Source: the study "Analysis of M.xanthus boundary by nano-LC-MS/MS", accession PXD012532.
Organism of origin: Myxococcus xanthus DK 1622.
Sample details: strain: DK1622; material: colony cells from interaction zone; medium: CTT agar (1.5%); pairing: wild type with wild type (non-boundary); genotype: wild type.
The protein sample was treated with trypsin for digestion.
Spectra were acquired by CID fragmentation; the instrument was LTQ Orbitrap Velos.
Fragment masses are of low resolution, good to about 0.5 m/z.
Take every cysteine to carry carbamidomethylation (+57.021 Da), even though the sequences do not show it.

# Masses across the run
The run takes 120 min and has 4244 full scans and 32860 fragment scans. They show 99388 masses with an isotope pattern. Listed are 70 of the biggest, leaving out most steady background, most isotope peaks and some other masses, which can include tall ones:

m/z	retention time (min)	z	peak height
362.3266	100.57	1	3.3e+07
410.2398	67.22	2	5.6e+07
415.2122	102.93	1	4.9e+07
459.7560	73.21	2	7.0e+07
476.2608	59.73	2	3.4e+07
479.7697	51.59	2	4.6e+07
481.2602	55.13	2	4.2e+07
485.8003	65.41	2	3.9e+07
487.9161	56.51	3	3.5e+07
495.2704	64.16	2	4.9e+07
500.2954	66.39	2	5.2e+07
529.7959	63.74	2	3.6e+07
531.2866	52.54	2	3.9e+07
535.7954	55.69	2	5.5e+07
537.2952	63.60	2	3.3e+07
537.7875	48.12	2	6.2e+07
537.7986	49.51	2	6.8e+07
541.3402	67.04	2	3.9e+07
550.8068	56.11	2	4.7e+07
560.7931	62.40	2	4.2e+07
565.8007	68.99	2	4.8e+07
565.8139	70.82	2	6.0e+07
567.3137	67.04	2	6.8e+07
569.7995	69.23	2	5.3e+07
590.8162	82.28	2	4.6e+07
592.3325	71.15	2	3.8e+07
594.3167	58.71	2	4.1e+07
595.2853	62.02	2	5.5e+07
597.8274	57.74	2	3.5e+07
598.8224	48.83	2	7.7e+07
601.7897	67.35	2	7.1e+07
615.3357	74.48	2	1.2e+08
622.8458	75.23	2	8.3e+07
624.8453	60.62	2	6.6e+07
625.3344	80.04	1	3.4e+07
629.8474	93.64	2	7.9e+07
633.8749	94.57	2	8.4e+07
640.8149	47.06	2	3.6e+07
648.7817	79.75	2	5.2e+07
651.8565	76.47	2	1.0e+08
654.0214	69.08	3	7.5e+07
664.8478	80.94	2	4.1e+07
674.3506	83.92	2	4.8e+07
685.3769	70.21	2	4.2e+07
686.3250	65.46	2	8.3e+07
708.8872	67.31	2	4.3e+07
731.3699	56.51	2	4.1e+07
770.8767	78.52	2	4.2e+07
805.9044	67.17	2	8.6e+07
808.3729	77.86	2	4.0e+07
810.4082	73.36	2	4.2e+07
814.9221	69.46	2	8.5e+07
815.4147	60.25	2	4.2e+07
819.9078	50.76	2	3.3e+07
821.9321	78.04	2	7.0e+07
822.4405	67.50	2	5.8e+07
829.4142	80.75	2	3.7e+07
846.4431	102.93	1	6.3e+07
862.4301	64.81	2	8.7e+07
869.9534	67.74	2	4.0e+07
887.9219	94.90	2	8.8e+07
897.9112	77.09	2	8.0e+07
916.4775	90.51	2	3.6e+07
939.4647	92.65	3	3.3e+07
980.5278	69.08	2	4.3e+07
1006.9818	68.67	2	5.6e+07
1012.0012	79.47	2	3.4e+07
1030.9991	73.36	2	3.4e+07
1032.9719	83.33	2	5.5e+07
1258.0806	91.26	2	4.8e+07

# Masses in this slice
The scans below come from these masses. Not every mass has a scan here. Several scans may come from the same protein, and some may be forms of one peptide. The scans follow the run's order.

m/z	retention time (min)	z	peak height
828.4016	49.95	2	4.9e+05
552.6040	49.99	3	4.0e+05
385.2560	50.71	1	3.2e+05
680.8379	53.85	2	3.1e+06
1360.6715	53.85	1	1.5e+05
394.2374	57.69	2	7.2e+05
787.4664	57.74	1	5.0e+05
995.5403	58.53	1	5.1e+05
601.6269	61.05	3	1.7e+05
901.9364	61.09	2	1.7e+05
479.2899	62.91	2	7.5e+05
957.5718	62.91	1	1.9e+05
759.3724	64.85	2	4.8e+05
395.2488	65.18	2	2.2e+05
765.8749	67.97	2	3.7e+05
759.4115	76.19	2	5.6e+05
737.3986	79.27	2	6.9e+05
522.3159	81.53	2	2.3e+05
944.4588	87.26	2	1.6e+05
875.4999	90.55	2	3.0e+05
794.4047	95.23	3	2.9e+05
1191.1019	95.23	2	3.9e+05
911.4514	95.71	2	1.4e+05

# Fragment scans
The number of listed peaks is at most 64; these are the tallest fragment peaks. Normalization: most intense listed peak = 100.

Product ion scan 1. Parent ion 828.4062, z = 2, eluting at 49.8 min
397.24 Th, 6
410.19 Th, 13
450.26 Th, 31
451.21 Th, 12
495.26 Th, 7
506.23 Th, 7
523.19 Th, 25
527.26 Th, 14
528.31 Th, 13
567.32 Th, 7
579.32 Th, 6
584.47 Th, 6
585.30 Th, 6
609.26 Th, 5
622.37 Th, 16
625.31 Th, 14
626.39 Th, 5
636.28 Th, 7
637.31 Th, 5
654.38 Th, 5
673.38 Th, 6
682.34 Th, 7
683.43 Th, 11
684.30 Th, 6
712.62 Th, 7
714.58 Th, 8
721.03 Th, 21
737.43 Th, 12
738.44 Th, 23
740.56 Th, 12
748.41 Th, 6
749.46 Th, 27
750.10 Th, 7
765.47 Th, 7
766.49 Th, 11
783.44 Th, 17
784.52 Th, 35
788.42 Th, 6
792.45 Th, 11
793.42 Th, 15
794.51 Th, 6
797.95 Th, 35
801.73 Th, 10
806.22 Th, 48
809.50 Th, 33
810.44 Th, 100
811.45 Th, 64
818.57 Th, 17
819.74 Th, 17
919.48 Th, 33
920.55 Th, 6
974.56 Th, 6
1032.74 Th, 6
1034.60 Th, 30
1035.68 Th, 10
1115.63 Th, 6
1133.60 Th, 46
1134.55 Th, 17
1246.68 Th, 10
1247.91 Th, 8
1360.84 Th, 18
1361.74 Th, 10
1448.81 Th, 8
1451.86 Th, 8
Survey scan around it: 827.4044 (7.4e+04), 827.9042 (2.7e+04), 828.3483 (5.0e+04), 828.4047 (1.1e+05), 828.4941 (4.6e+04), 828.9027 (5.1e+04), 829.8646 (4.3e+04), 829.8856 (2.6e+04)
Peaks accounted for: 818.57 is y7; 919.48 is y8; 1034.60 is y9; 1133.60 is y10; 567.32 is y10++; 1246.68 is y11; 1360.84 is y12; 749.46 is y13++; 410.19 is b4; 523.19 is b5; 622.37 is b6; 737.43 is b7; 1115.63 is y10-H2O; 740.56 is y13-H2O++; 506.23 is b5-NH3; 495.26 is a5; 819.74 is parent-H2O++; 920.55 is y8 isotope; 1035.68 is y9 isotope; 1134.55 is y10 isotope; 1361.74 is y12 isotope
First choice: SAHNIVDTGNEELTR
Est. probability: 99%

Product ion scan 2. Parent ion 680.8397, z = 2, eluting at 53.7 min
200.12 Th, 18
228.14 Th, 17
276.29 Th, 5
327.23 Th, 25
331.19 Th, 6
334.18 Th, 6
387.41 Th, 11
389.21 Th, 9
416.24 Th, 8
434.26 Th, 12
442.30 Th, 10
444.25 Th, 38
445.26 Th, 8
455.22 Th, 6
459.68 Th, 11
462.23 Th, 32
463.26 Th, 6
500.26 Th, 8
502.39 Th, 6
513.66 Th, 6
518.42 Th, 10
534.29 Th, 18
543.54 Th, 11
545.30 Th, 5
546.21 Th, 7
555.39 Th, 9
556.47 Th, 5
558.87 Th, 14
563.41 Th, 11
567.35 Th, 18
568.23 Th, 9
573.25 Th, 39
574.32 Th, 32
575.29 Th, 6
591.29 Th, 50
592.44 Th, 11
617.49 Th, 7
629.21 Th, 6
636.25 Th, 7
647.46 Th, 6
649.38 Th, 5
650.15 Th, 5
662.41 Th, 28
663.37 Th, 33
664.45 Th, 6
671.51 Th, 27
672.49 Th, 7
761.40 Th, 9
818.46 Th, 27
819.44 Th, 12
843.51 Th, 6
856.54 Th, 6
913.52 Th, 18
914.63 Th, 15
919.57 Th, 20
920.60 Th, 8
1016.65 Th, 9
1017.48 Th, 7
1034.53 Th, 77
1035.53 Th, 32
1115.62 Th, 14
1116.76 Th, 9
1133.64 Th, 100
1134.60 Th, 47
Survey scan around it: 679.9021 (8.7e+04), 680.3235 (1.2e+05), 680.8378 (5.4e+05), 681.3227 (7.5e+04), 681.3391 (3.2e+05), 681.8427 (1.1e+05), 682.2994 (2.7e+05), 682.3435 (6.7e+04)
Against scan 1, this peptide measures about 295.13 Da lighter. Recurring here: scan 1's y7, y8, y9, y10 and y10++. Shifted by that mass: that scan's b5 to 228.14 (b2 here), b6 to 327.23 (b3 here), b7 to 442.30 (b4 here).
Peaks accounted for: 276.29 is y2; 389.21 is y3; 518.42 is y4; 647.46 is y5; 761.40 is y6; 818.46 is y7; 919.57 is y8; 1034.53 is y9; 1133.64 is y10; 567.35 is y10++; 228.14 is b2; 327.23 is b3; 442.30 is b4; 843.51 is b8; 500.26 is y4-H2O; 1115.62 is y10-H2O; 200.12 is a2; 819.44 is y7 isotope; 920.60 is y8 isotope; 1035.53 is y9 isotope; 1116.76 is y10-H2O isotope; 1134.60 is y10 isotope
First choice: NIVDTGNEELTR
Est. probability: 99%

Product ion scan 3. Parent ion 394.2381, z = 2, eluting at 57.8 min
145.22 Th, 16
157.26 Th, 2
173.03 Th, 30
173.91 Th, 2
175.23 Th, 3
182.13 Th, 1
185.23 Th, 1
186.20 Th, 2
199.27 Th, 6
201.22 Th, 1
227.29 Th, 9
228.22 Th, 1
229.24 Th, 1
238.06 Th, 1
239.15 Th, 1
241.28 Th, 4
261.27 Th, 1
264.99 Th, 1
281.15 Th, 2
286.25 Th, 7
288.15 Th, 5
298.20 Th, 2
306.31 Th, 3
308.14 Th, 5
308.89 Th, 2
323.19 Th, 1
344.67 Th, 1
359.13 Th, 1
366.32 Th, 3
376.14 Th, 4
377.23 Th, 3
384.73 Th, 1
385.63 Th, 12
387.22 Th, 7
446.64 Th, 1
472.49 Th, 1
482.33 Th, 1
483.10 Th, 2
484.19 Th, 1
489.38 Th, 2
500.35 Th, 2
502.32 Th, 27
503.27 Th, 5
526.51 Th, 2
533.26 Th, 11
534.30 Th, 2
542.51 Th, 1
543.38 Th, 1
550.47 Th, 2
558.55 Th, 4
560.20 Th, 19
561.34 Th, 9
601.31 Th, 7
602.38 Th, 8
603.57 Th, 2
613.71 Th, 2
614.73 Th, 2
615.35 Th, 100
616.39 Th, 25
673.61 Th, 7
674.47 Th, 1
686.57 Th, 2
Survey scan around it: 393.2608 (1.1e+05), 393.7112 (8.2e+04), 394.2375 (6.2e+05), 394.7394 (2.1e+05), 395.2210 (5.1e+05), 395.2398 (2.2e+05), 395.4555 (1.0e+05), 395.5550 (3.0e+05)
Peaks accounted for: 175.23 is y1; 288.15 is y2; 387.22 is y3; 502.32 is y4; 615.35 is y5; 308.14 is y5++; 173.03 is b2; 286.25 is b3; 503.27 is y4 isotope; 616.39 is y5 isotope
First choice: TALDVLR
Est. probability: 99%

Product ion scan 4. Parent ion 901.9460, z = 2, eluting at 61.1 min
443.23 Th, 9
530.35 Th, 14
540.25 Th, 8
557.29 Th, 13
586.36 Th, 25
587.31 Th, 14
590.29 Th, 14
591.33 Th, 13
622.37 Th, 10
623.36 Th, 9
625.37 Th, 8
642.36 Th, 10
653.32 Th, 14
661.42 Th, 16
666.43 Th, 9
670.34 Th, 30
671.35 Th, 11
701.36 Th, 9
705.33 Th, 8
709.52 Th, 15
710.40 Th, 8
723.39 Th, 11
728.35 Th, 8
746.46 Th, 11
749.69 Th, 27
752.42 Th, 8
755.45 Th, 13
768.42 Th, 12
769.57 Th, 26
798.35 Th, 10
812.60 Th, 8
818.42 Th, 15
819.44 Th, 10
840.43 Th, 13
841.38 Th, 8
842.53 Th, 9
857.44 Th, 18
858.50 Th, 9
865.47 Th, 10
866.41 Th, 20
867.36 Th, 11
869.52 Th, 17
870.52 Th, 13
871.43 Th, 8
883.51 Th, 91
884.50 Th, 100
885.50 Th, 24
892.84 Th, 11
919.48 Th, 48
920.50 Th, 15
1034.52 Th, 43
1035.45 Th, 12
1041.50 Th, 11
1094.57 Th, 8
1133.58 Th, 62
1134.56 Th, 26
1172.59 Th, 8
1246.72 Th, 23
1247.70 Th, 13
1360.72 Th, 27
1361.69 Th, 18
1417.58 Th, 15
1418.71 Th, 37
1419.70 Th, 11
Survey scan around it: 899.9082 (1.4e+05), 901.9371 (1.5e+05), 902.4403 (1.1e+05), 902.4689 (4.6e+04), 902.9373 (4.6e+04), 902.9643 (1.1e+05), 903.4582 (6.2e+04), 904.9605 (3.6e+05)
Against scan 1, the neutral mass is about 147.08 Da heavier. Shared peaks include scan 1's y7, y8, y9, y10, y11 and y12. Shifted by that mass: that scan's b4 to 557.29 (b5 here), b5 to 670.34 (b6 here), b6 to 769.57 (b7 here), b7 to 884.50 (b8 here).
Peaks accounted for: 818.42 is y7; 919.48 is y8; 1034.52 is y9; 1133.58 is y10; 1246.72 is y11; 1360.72 is y12; 443.23 is b4; 557.29 is b5; 670.34 is b6; 769.57 is b7; 884.50 is b8; 540.25 is b5-NH3; 653.32 is b6-NH3; 752.42 is b7-NH3; 866.41 is b8-H2O; 642.36 is a6; 892.84 is parent-H2O++; 671.35 is b6 isotope; 819.44 is y7 isotope; 867.36 is b8-H2O isotope; 885.50 is b8 isotope; 920.50 is y8 isotope; 1035.45 is y9 isotope; 1134.56 is y10 isotope; 1247.70 is y11 isotope; 1361.69 is y12 isotope
First choice: FSAHNIVDTGNEELTR
Est. probability: 90%

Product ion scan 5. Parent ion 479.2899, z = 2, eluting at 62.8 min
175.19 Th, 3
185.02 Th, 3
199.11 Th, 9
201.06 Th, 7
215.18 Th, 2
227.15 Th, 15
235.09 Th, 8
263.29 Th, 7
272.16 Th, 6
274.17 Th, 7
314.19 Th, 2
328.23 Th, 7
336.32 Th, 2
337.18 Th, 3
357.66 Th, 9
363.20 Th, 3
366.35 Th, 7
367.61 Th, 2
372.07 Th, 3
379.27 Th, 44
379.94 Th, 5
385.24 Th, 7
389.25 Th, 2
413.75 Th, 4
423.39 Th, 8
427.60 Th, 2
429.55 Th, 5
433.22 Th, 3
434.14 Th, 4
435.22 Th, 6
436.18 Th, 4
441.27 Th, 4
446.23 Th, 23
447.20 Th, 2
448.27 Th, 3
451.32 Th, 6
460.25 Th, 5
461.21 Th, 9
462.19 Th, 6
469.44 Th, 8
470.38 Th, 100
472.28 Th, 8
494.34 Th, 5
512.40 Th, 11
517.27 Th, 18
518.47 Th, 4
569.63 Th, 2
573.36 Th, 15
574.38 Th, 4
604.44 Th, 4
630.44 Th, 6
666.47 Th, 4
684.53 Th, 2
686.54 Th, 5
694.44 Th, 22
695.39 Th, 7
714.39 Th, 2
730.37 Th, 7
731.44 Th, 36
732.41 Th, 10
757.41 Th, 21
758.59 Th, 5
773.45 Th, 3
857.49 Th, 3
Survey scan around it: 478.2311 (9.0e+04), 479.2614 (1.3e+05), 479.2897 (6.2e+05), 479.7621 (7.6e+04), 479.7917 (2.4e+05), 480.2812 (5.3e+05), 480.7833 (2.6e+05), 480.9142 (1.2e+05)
Peaks accounted for: 175.19 is y1; 274.17 is y2; 389.25 is y3; 446.23 is y4; 517.27 is y5; 630.44 is y6; 731.44 is y7; 227.15 is b2; 328.23 is b3; 441.27 is b4; 512.40 is b5; 684.53 is b7; 714.39 is y7-NH3; 494.34 is b5-H2O; 666.47 is b7-H2O; 199.11 is a2; 470.38 is parent-H2O++; 447.20 is y4 isotope; 518.47 is y5 isotope; 732.41 is y7 isotope
First choice: LLTLAGDVR
Est. probability: 99%

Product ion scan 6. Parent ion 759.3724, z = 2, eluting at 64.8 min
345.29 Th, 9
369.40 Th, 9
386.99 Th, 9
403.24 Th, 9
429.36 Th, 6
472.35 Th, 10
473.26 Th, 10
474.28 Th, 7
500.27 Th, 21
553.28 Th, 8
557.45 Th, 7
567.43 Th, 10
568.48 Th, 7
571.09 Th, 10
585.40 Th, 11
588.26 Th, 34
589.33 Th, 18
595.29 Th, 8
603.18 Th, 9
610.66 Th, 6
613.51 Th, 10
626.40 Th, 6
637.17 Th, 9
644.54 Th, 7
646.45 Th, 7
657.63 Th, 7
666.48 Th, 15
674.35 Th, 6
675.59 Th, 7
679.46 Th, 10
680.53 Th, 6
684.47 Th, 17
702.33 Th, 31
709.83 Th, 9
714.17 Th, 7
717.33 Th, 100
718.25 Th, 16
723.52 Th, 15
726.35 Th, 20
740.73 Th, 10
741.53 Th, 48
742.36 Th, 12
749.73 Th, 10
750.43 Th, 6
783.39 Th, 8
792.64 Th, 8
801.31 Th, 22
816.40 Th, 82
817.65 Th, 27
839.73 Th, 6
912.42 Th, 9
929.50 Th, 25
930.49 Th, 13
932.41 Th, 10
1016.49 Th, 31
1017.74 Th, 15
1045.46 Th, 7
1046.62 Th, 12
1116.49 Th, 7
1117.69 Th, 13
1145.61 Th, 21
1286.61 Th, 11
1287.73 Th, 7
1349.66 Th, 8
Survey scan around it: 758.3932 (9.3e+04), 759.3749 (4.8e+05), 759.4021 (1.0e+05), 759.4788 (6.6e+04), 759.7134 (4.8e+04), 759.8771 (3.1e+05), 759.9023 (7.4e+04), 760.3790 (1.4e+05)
Peaks accounted for: 345.29 is y3; 473.26 is y4; 588.26 is y5; 717.33 is y6; 816.40 is y7; 929.50 is y8; 1016.49 is y9; 1145.61 is y10; 666.48 is y12++; 709.83 is y13++; 702.33 is b7; 801.31 is b8; 1045.46 is b10; 1286.61 is b12; 783.39 is b8-H2O; 912.42 is b9-H2O; 674.35 is a7; 750.43 is parent-H2O++; 718.25 is y6 isotope; 1287.73 is b12 isotope
First choice: VSGEESLVEDQLGR
Est. probability: 99%

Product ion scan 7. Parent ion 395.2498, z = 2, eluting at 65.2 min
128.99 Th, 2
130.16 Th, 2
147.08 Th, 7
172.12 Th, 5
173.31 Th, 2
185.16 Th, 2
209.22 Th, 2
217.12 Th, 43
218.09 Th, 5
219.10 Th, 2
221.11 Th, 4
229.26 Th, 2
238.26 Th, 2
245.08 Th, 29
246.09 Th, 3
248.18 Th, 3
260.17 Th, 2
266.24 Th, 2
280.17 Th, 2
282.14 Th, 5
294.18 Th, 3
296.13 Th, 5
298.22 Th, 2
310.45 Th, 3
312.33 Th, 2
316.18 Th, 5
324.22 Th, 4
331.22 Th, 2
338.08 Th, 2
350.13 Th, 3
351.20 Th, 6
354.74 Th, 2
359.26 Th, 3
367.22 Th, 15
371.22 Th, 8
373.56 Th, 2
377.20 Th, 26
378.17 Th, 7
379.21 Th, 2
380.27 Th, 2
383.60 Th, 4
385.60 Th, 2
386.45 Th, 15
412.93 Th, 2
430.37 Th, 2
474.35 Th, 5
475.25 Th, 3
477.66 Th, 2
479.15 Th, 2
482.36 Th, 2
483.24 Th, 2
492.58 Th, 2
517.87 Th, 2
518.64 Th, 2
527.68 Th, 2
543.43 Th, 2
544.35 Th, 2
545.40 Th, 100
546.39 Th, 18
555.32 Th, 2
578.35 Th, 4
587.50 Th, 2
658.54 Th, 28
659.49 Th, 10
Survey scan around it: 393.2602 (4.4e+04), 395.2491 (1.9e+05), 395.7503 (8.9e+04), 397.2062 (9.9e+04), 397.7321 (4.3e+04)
Peaks accounted for: 147.08 is y1; 260.17 is y2; 474.35 is y4; 545.40 is y5; 658.54 is y6; 245.08 is b2; 316.18 is b3; 130.16 is y1-NH3; 298.22 is b3-H2O; 217.12 is a2; 386.45 is parent-H2O++; 546.39 is y5 isotope; 659.49 is y6 isotope
First choice: MLALTIK
Est. probability: 95%

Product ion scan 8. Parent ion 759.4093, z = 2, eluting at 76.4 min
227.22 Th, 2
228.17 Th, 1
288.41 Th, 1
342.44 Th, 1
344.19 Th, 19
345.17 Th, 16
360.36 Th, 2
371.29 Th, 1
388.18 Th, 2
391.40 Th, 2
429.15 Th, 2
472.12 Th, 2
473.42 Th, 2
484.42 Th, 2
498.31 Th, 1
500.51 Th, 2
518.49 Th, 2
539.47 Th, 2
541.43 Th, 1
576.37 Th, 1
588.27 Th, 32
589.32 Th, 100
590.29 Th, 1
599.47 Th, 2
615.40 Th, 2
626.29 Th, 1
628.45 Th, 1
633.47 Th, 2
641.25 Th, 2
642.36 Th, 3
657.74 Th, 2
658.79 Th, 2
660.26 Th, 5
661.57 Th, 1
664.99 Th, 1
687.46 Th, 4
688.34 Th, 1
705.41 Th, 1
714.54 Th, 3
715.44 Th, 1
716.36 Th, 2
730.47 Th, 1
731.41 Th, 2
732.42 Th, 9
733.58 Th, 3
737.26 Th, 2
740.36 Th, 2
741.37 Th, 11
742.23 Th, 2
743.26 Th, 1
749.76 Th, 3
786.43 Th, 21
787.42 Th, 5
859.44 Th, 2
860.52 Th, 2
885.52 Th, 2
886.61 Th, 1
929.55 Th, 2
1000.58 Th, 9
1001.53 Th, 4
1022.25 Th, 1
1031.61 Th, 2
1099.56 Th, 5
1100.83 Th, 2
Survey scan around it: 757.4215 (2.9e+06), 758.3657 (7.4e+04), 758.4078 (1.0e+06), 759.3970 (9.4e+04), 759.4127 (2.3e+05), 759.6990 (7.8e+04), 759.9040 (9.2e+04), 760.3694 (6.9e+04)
Peaks accounted for: 786.43 is y7; 1000.58 is y9; 1099.56 is y10; 633.47 is b6; 732.42 is b7; 615.40 is b6-H2O; 714.54 is b7-H2O; 391.40 is a4; 715.44 is b7-H2O isotope; 733.58 is b7 isotope; 787.42 is y7 isotope; 1001.53 is y9 isotope
First choice: FTGLVDVPLTDQGR
Est. probability: 70%
Close rivals: other - 30%

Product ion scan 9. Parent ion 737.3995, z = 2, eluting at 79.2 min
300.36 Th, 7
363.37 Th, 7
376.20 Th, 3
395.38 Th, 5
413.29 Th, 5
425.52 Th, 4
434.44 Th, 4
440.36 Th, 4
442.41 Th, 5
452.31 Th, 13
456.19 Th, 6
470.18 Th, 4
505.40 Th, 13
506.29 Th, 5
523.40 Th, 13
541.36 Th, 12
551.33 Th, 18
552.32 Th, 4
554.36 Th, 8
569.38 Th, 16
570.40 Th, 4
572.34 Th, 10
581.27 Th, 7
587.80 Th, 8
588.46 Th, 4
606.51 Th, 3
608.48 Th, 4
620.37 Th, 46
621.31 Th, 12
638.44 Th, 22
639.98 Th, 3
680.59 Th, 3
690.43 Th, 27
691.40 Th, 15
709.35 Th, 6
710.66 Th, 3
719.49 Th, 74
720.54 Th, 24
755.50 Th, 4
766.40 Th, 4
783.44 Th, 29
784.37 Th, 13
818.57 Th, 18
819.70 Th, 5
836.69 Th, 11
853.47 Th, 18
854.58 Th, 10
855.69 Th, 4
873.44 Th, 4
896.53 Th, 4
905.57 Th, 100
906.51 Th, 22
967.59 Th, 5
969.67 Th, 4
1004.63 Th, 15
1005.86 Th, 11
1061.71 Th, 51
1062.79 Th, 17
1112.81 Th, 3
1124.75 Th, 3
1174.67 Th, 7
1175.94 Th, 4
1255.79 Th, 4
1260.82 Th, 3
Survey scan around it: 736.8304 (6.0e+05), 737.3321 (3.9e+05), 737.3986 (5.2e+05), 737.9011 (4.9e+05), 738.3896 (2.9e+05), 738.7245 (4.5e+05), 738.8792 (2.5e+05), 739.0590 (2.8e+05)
Peaks accounted for: 363.37 is y3; 434.44 is y4; 505.40 is y5; 620.37 is y6; 719.49 is y7; 818.57 is y8; 905.57 is y9; 1004.63 is y10; 1061.71 is y11; 1174.67 is y12; 587.80 is y12++; 300.36 is b3; 413.29 is b4; 569.38 is b6; 755.50 is b8; 969.67 is b10; 395.38 is b4-H2O; 452.31 is b5-H2O; 551.33 is b6-H2O; 638.44 is b7-H2O; 442.41 is a5; 541.36 is a6; 506.29 is y5 isotope; 552.32 is b6-H2O isotope; 570.40 is b6 isotope; 621.31 is y6 isotope; 720.54 is y7 isotope; 819.70 is y8 isotope; 906.51 is y9 isotope; 1062.79 is y11 isotope
First choice: EGLLGVSVVDAATSR
Est. probability: 99%

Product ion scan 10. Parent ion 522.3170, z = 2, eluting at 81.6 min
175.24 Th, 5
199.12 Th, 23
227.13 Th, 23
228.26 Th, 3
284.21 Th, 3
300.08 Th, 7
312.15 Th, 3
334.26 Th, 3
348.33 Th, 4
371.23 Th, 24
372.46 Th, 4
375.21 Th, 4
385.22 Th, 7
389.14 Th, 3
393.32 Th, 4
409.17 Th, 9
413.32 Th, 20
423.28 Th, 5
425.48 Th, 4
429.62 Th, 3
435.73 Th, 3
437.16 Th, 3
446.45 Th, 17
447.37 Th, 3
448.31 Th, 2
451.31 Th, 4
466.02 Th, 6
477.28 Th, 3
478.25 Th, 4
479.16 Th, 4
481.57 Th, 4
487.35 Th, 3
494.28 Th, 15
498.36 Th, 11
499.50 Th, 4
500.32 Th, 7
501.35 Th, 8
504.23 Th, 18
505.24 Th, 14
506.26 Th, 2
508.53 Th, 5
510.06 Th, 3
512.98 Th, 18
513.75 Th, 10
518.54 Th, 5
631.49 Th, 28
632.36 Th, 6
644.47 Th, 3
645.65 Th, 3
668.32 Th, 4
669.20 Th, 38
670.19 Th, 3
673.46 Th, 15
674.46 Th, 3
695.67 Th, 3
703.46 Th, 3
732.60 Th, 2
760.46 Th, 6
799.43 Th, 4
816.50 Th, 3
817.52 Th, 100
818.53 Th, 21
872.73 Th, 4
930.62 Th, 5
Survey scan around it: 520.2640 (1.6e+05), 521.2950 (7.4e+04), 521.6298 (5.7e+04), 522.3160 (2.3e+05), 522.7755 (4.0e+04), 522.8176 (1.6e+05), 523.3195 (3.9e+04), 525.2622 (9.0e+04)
Peaks accounted for: 175.24 is y1; 371.23 is y3; 631.49 is y5; 760.46 is y6; 817.52 is y7; 409.17 is y7++; 930.62 is y8; 227.13 is b2; 284.21 is b3; 413.32 is b4; 673.46 is b6; 500.32 is y4-H2O; 501.35 is y4-NH3; 799.43 is y7-H2O; 199.12 is a2; 498.36 is a5; 632.36 is y5 isotope; 674.46 is b6 isotope; 818.53 is y7 isotope
First choice: ILGELFPVR
Est. probability: 99%

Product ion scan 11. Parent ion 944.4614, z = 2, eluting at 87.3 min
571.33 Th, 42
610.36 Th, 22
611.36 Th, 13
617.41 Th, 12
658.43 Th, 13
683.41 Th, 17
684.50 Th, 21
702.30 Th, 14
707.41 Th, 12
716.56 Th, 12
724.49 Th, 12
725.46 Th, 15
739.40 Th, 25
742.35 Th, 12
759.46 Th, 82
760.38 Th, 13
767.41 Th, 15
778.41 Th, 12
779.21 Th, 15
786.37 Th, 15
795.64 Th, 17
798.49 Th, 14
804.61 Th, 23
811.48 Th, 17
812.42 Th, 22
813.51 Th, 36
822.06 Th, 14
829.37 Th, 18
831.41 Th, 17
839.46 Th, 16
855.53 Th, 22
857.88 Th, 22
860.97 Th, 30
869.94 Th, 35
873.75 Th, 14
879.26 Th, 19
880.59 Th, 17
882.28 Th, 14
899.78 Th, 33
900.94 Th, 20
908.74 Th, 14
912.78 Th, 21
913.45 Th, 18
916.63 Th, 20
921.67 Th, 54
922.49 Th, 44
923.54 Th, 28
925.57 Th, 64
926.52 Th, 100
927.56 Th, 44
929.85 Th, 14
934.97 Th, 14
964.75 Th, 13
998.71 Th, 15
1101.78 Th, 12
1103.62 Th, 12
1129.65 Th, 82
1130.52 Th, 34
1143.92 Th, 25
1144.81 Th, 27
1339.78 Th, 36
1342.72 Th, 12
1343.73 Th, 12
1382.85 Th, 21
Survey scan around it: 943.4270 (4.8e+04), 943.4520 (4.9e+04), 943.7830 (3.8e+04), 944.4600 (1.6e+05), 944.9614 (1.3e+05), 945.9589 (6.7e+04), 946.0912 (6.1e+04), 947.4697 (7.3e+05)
Peaks accounted for: 759.46 is y7; 1103.62 is y11; 998.71 is b11; 1129.65 is b12; 1339.78 is b14; 813.51 is b17++; 869.94 is b18++; 767.41 is b8-H2O; 760.38 is y7 isotope; 1130.52 is b12 isotope
First choice: ASAHLSSMGVGMPISQALM
Est. probability: 80%
Close rivals: other - 20%

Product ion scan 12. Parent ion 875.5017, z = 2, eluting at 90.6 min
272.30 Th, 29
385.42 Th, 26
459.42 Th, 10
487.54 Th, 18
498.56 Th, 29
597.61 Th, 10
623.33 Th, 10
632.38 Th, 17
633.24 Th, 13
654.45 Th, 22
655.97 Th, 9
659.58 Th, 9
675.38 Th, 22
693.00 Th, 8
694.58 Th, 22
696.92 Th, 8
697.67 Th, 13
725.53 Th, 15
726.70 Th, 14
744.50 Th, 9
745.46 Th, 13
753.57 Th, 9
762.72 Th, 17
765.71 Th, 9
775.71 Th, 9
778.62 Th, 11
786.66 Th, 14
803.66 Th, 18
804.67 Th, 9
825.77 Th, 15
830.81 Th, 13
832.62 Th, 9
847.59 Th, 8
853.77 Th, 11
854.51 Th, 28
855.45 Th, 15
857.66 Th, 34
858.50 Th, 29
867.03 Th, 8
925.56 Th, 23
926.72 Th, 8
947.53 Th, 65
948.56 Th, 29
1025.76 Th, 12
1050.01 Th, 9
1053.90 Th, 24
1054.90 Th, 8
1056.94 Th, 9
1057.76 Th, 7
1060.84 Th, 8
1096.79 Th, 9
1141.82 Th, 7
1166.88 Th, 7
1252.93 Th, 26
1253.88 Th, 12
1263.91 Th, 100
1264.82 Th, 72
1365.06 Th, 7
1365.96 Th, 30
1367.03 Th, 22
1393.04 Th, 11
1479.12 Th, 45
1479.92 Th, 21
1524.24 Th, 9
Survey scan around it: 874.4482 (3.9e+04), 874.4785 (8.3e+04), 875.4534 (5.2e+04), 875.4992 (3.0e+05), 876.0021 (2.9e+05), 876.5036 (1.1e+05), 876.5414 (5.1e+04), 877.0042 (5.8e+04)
Peaks accounted for: 272.30 is y2; 385.42 is y3; 498.56 is y4; 597.61 is y5; 654.45 is y6; 725.53 is y7; 854.51 is y8; 925.56 is y9; 1053.90 is y10; 1166.88 is y11; 1263.91 is y12; 1393.04 is y13; 696.92 is y13++; 1524.24 is y14; 762.72 is y14++; 487.54 is b4; 697.67 is b6; 825.77 is b7; 1025.76 is b9; 1096.79 is b10; 1252.93 is b12; 1365.96 is b13; 1479.12 is b14; 459.42 is a4; 855.45 is y8 isotope; 926.72 is y9 isotope; 1054.90 is y10 isotope; 1253.88 is b12 isotope; 1264.82 is y12 isotope; 1367.03 is b13 isotope
First choice: ILMEPIQAEAGVLIPR
Est. probability: 50%
Close rivals: LLMEPIQAEAGVLIPR - 50%

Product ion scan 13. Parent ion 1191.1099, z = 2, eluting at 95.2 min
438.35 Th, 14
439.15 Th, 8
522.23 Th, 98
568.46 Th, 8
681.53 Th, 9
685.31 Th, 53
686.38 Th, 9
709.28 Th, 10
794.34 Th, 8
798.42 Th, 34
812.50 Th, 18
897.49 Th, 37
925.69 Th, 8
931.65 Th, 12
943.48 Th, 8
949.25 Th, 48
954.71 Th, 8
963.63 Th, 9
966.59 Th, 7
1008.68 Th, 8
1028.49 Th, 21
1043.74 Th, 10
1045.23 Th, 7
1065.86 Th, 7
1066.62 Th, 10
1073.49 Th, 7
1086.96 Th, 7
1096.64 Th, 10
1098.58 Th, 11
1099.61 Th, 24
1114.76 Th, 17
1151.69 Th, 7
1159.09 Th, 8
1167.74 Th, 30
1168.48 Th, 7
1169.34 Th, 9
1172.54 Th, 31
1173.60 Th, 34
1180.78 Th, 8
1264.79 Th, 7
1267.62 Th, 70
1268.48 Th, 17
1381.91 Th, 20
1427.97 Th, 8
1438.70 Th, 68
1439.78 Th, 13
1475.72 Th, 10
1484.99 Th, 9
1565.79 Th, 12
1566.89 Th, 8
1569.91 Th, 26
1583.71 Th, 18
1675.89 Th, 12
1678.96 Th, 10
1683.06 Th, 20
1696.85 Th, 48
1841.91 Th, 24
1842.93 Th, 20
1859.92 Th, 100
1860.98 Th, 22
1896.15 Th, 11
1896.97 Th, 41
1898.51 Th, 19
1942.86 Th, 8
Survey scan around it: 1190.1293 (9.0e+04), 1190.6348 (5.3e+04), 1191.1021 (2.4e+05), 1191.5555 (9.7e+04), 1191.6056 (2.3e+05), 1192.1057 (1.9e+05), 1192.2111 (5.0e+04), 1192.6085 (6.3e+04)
Peaks accounted for: 522.23 is y4; 685.31 is y5; 798.42 is y6; 897.49 is y7; 1028.49 is y8; 1099.61 is y9; 1267.62 is y11; 1438.70 is y13; 1569.91 is y14; 812.50 is b9; 943.48 is b10; 1583.71 is b17; 1696.85 is b18; 1859.92 is b19; 794.34 is b9-H2O; 1264.79 is b14-H2O; 1565.79 is b17-H2O; 1678.96 is b18-H2O; 1841.91 is b19-H2O; 686.38 is y5 isotope; 1268.48 is y11 isotope; 1439.78 is y13 isotope; 1860.98 is b19 isotope
First choice: ALGLGTDAIMGNPAAMVLYPSYR
Est. probability: 99%

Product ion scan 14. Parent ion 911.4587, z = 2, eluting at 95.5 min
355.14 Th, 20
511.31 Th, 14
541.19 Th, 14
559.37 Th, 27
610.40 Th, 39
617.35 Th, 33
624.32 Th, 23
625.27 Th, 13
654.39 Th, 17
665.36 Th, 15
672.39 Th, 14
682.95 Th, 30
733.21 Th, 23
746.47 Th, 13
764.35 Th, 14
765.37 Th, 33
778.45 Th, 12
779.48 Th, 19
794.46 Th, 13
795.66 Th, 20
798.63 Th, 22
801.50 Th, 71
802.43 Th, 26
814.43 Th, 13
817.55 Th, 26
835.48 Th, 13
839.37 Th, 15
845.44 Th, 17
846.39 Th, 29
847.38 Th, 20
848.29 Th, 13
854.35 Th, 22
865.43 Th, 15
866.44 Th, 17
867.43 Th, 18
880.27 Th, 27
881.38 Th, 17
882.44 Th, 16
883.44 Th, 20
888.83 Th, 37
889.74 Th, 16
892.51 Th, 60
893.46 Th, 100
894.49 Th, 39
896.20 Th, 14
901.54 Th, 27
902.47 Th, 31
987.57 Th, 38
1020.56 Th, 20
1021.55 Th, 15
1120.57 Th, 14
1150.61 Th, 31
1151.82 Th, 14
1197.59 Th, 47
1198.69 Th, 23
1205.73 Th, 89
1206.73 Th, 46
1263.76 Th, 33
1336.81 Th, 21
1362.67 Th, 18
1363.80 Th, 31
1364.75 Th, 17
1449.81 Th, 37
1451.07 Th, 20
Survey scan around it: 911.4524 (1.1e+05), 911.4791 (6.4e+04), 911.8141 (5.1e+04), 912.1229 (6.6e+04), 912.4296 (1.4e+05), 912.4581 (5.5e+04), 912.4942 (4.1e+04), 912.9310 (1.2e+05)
Peaks accounted for: 801.50 is y7; 987.57 is y9; 1150.61 is y10; 1263.76 is y11; 1362.67 is y12; 835.48 is b7; 892.51 is b8; 654.39 is b6-H2O; 817.55 is b7-H2O; 559.37 is b5 or y5; 672.39 is b6 or y6; 902.47 is parent-H2O++; 802.43 is y7 isotope
First choice: TWGDVLYGEELAALER
Est. probability: 99%

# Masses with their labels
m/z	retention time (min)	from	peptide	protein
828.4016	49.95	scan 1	SAHNIVDTGNEELTR	PorV/PorQ family protein (Q1DCE2)
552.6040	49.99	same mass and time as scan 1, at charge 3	SAHNIVDTGNEELTR	PorV/PorQ family protein (Q1DCE2)
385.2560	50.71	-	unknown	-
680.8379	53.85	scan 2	NIVDTGNEELTR	PorV/PorQ family protein (Q1DCE2)
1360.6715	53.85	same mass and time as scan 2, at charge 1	NIVDTGNEELTR	PorV/PorQ family protein (Q1DCE2)
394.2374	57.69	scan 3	TALDVLR	rocD
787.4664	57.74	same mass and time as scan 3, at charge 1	TALDVLR	rocD
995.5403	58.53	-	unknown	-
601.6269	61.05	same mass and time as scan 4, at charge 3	FSAHNIVDTGNEELTR	PorV/PorQ family protein (Q1DCE2)
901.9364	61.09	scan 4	FSAHNIVDTGNEELTR	PorV/PorQ family protein (Q1DCE2)
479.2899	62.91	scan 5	LLTLAGDVR	PorV/PorQ family protein (Q1DCE2)
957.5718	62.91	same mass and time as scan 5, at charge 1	LLTLAGDVR	PorV/PorQ family protein (Q1DCE2)
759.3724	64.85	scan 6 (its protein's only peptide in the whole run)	VSGEESLVEDQLGR	Cephalosporin hydroxylase family protein (Q1D442) (rests on one peptide)
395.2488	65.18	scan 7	MLALTIK	PorV/PorQ family protein (Q1DCE2)
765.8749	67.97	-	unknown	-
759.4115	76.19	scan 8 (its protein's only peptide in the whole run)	FTGLVDVPLTDQGR (uncertain)	gpmA, if the peptide is right (rests on one peptide)
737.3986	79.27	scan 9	EGLLGVSVVDAATSR	PorV/PorQ family protein (Q1DCE2)
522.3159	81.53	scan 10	ILGELFPVR	PorV/PorQ family protein (Q1DCE2)
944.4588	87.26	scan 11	ASAHLSSMGVGMPISQALM (uncertain)	PorV/PorQ family protein (Q1DCE2), if the peptide is right
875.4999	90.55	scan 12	ILMEPIQAEAGVLIPR (I or L uncertain)	rocD
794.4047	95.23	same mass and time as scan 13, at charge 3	ALGLGTDAIMGNPAAMVLYPSYR	PorV/PorQ family protein (Q1DCE2)
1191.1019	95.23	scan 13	ALGLGTDAIMGNPAAMVLYPSYR	PorV/PorQ family protein (Q1DCE2)
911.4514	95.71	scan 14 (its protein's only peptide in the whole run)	TWGDVLYGEELAALER	Oxidoreductase, NAD-dependent (Q1CZM2) (rests on one peptide)

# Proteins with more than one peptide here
- Scans 1, 2, 4, 5, 7, 9, 10 and 13: 8 peptides of PorV/PorQ family protein (MXAN_1424, Q1DCE2). These scans cover residues 42-64, 77-91, 166-181, 193-201, 221-229 and 272-278 of its 282 residues. Scan 11 may belong here too.
- Scans 3 and 12: 2 peptides of ornithine aminotransferase (rocD, Q1CVT9). These scans cover residues 198-213 and 306-312 of its 406 residues.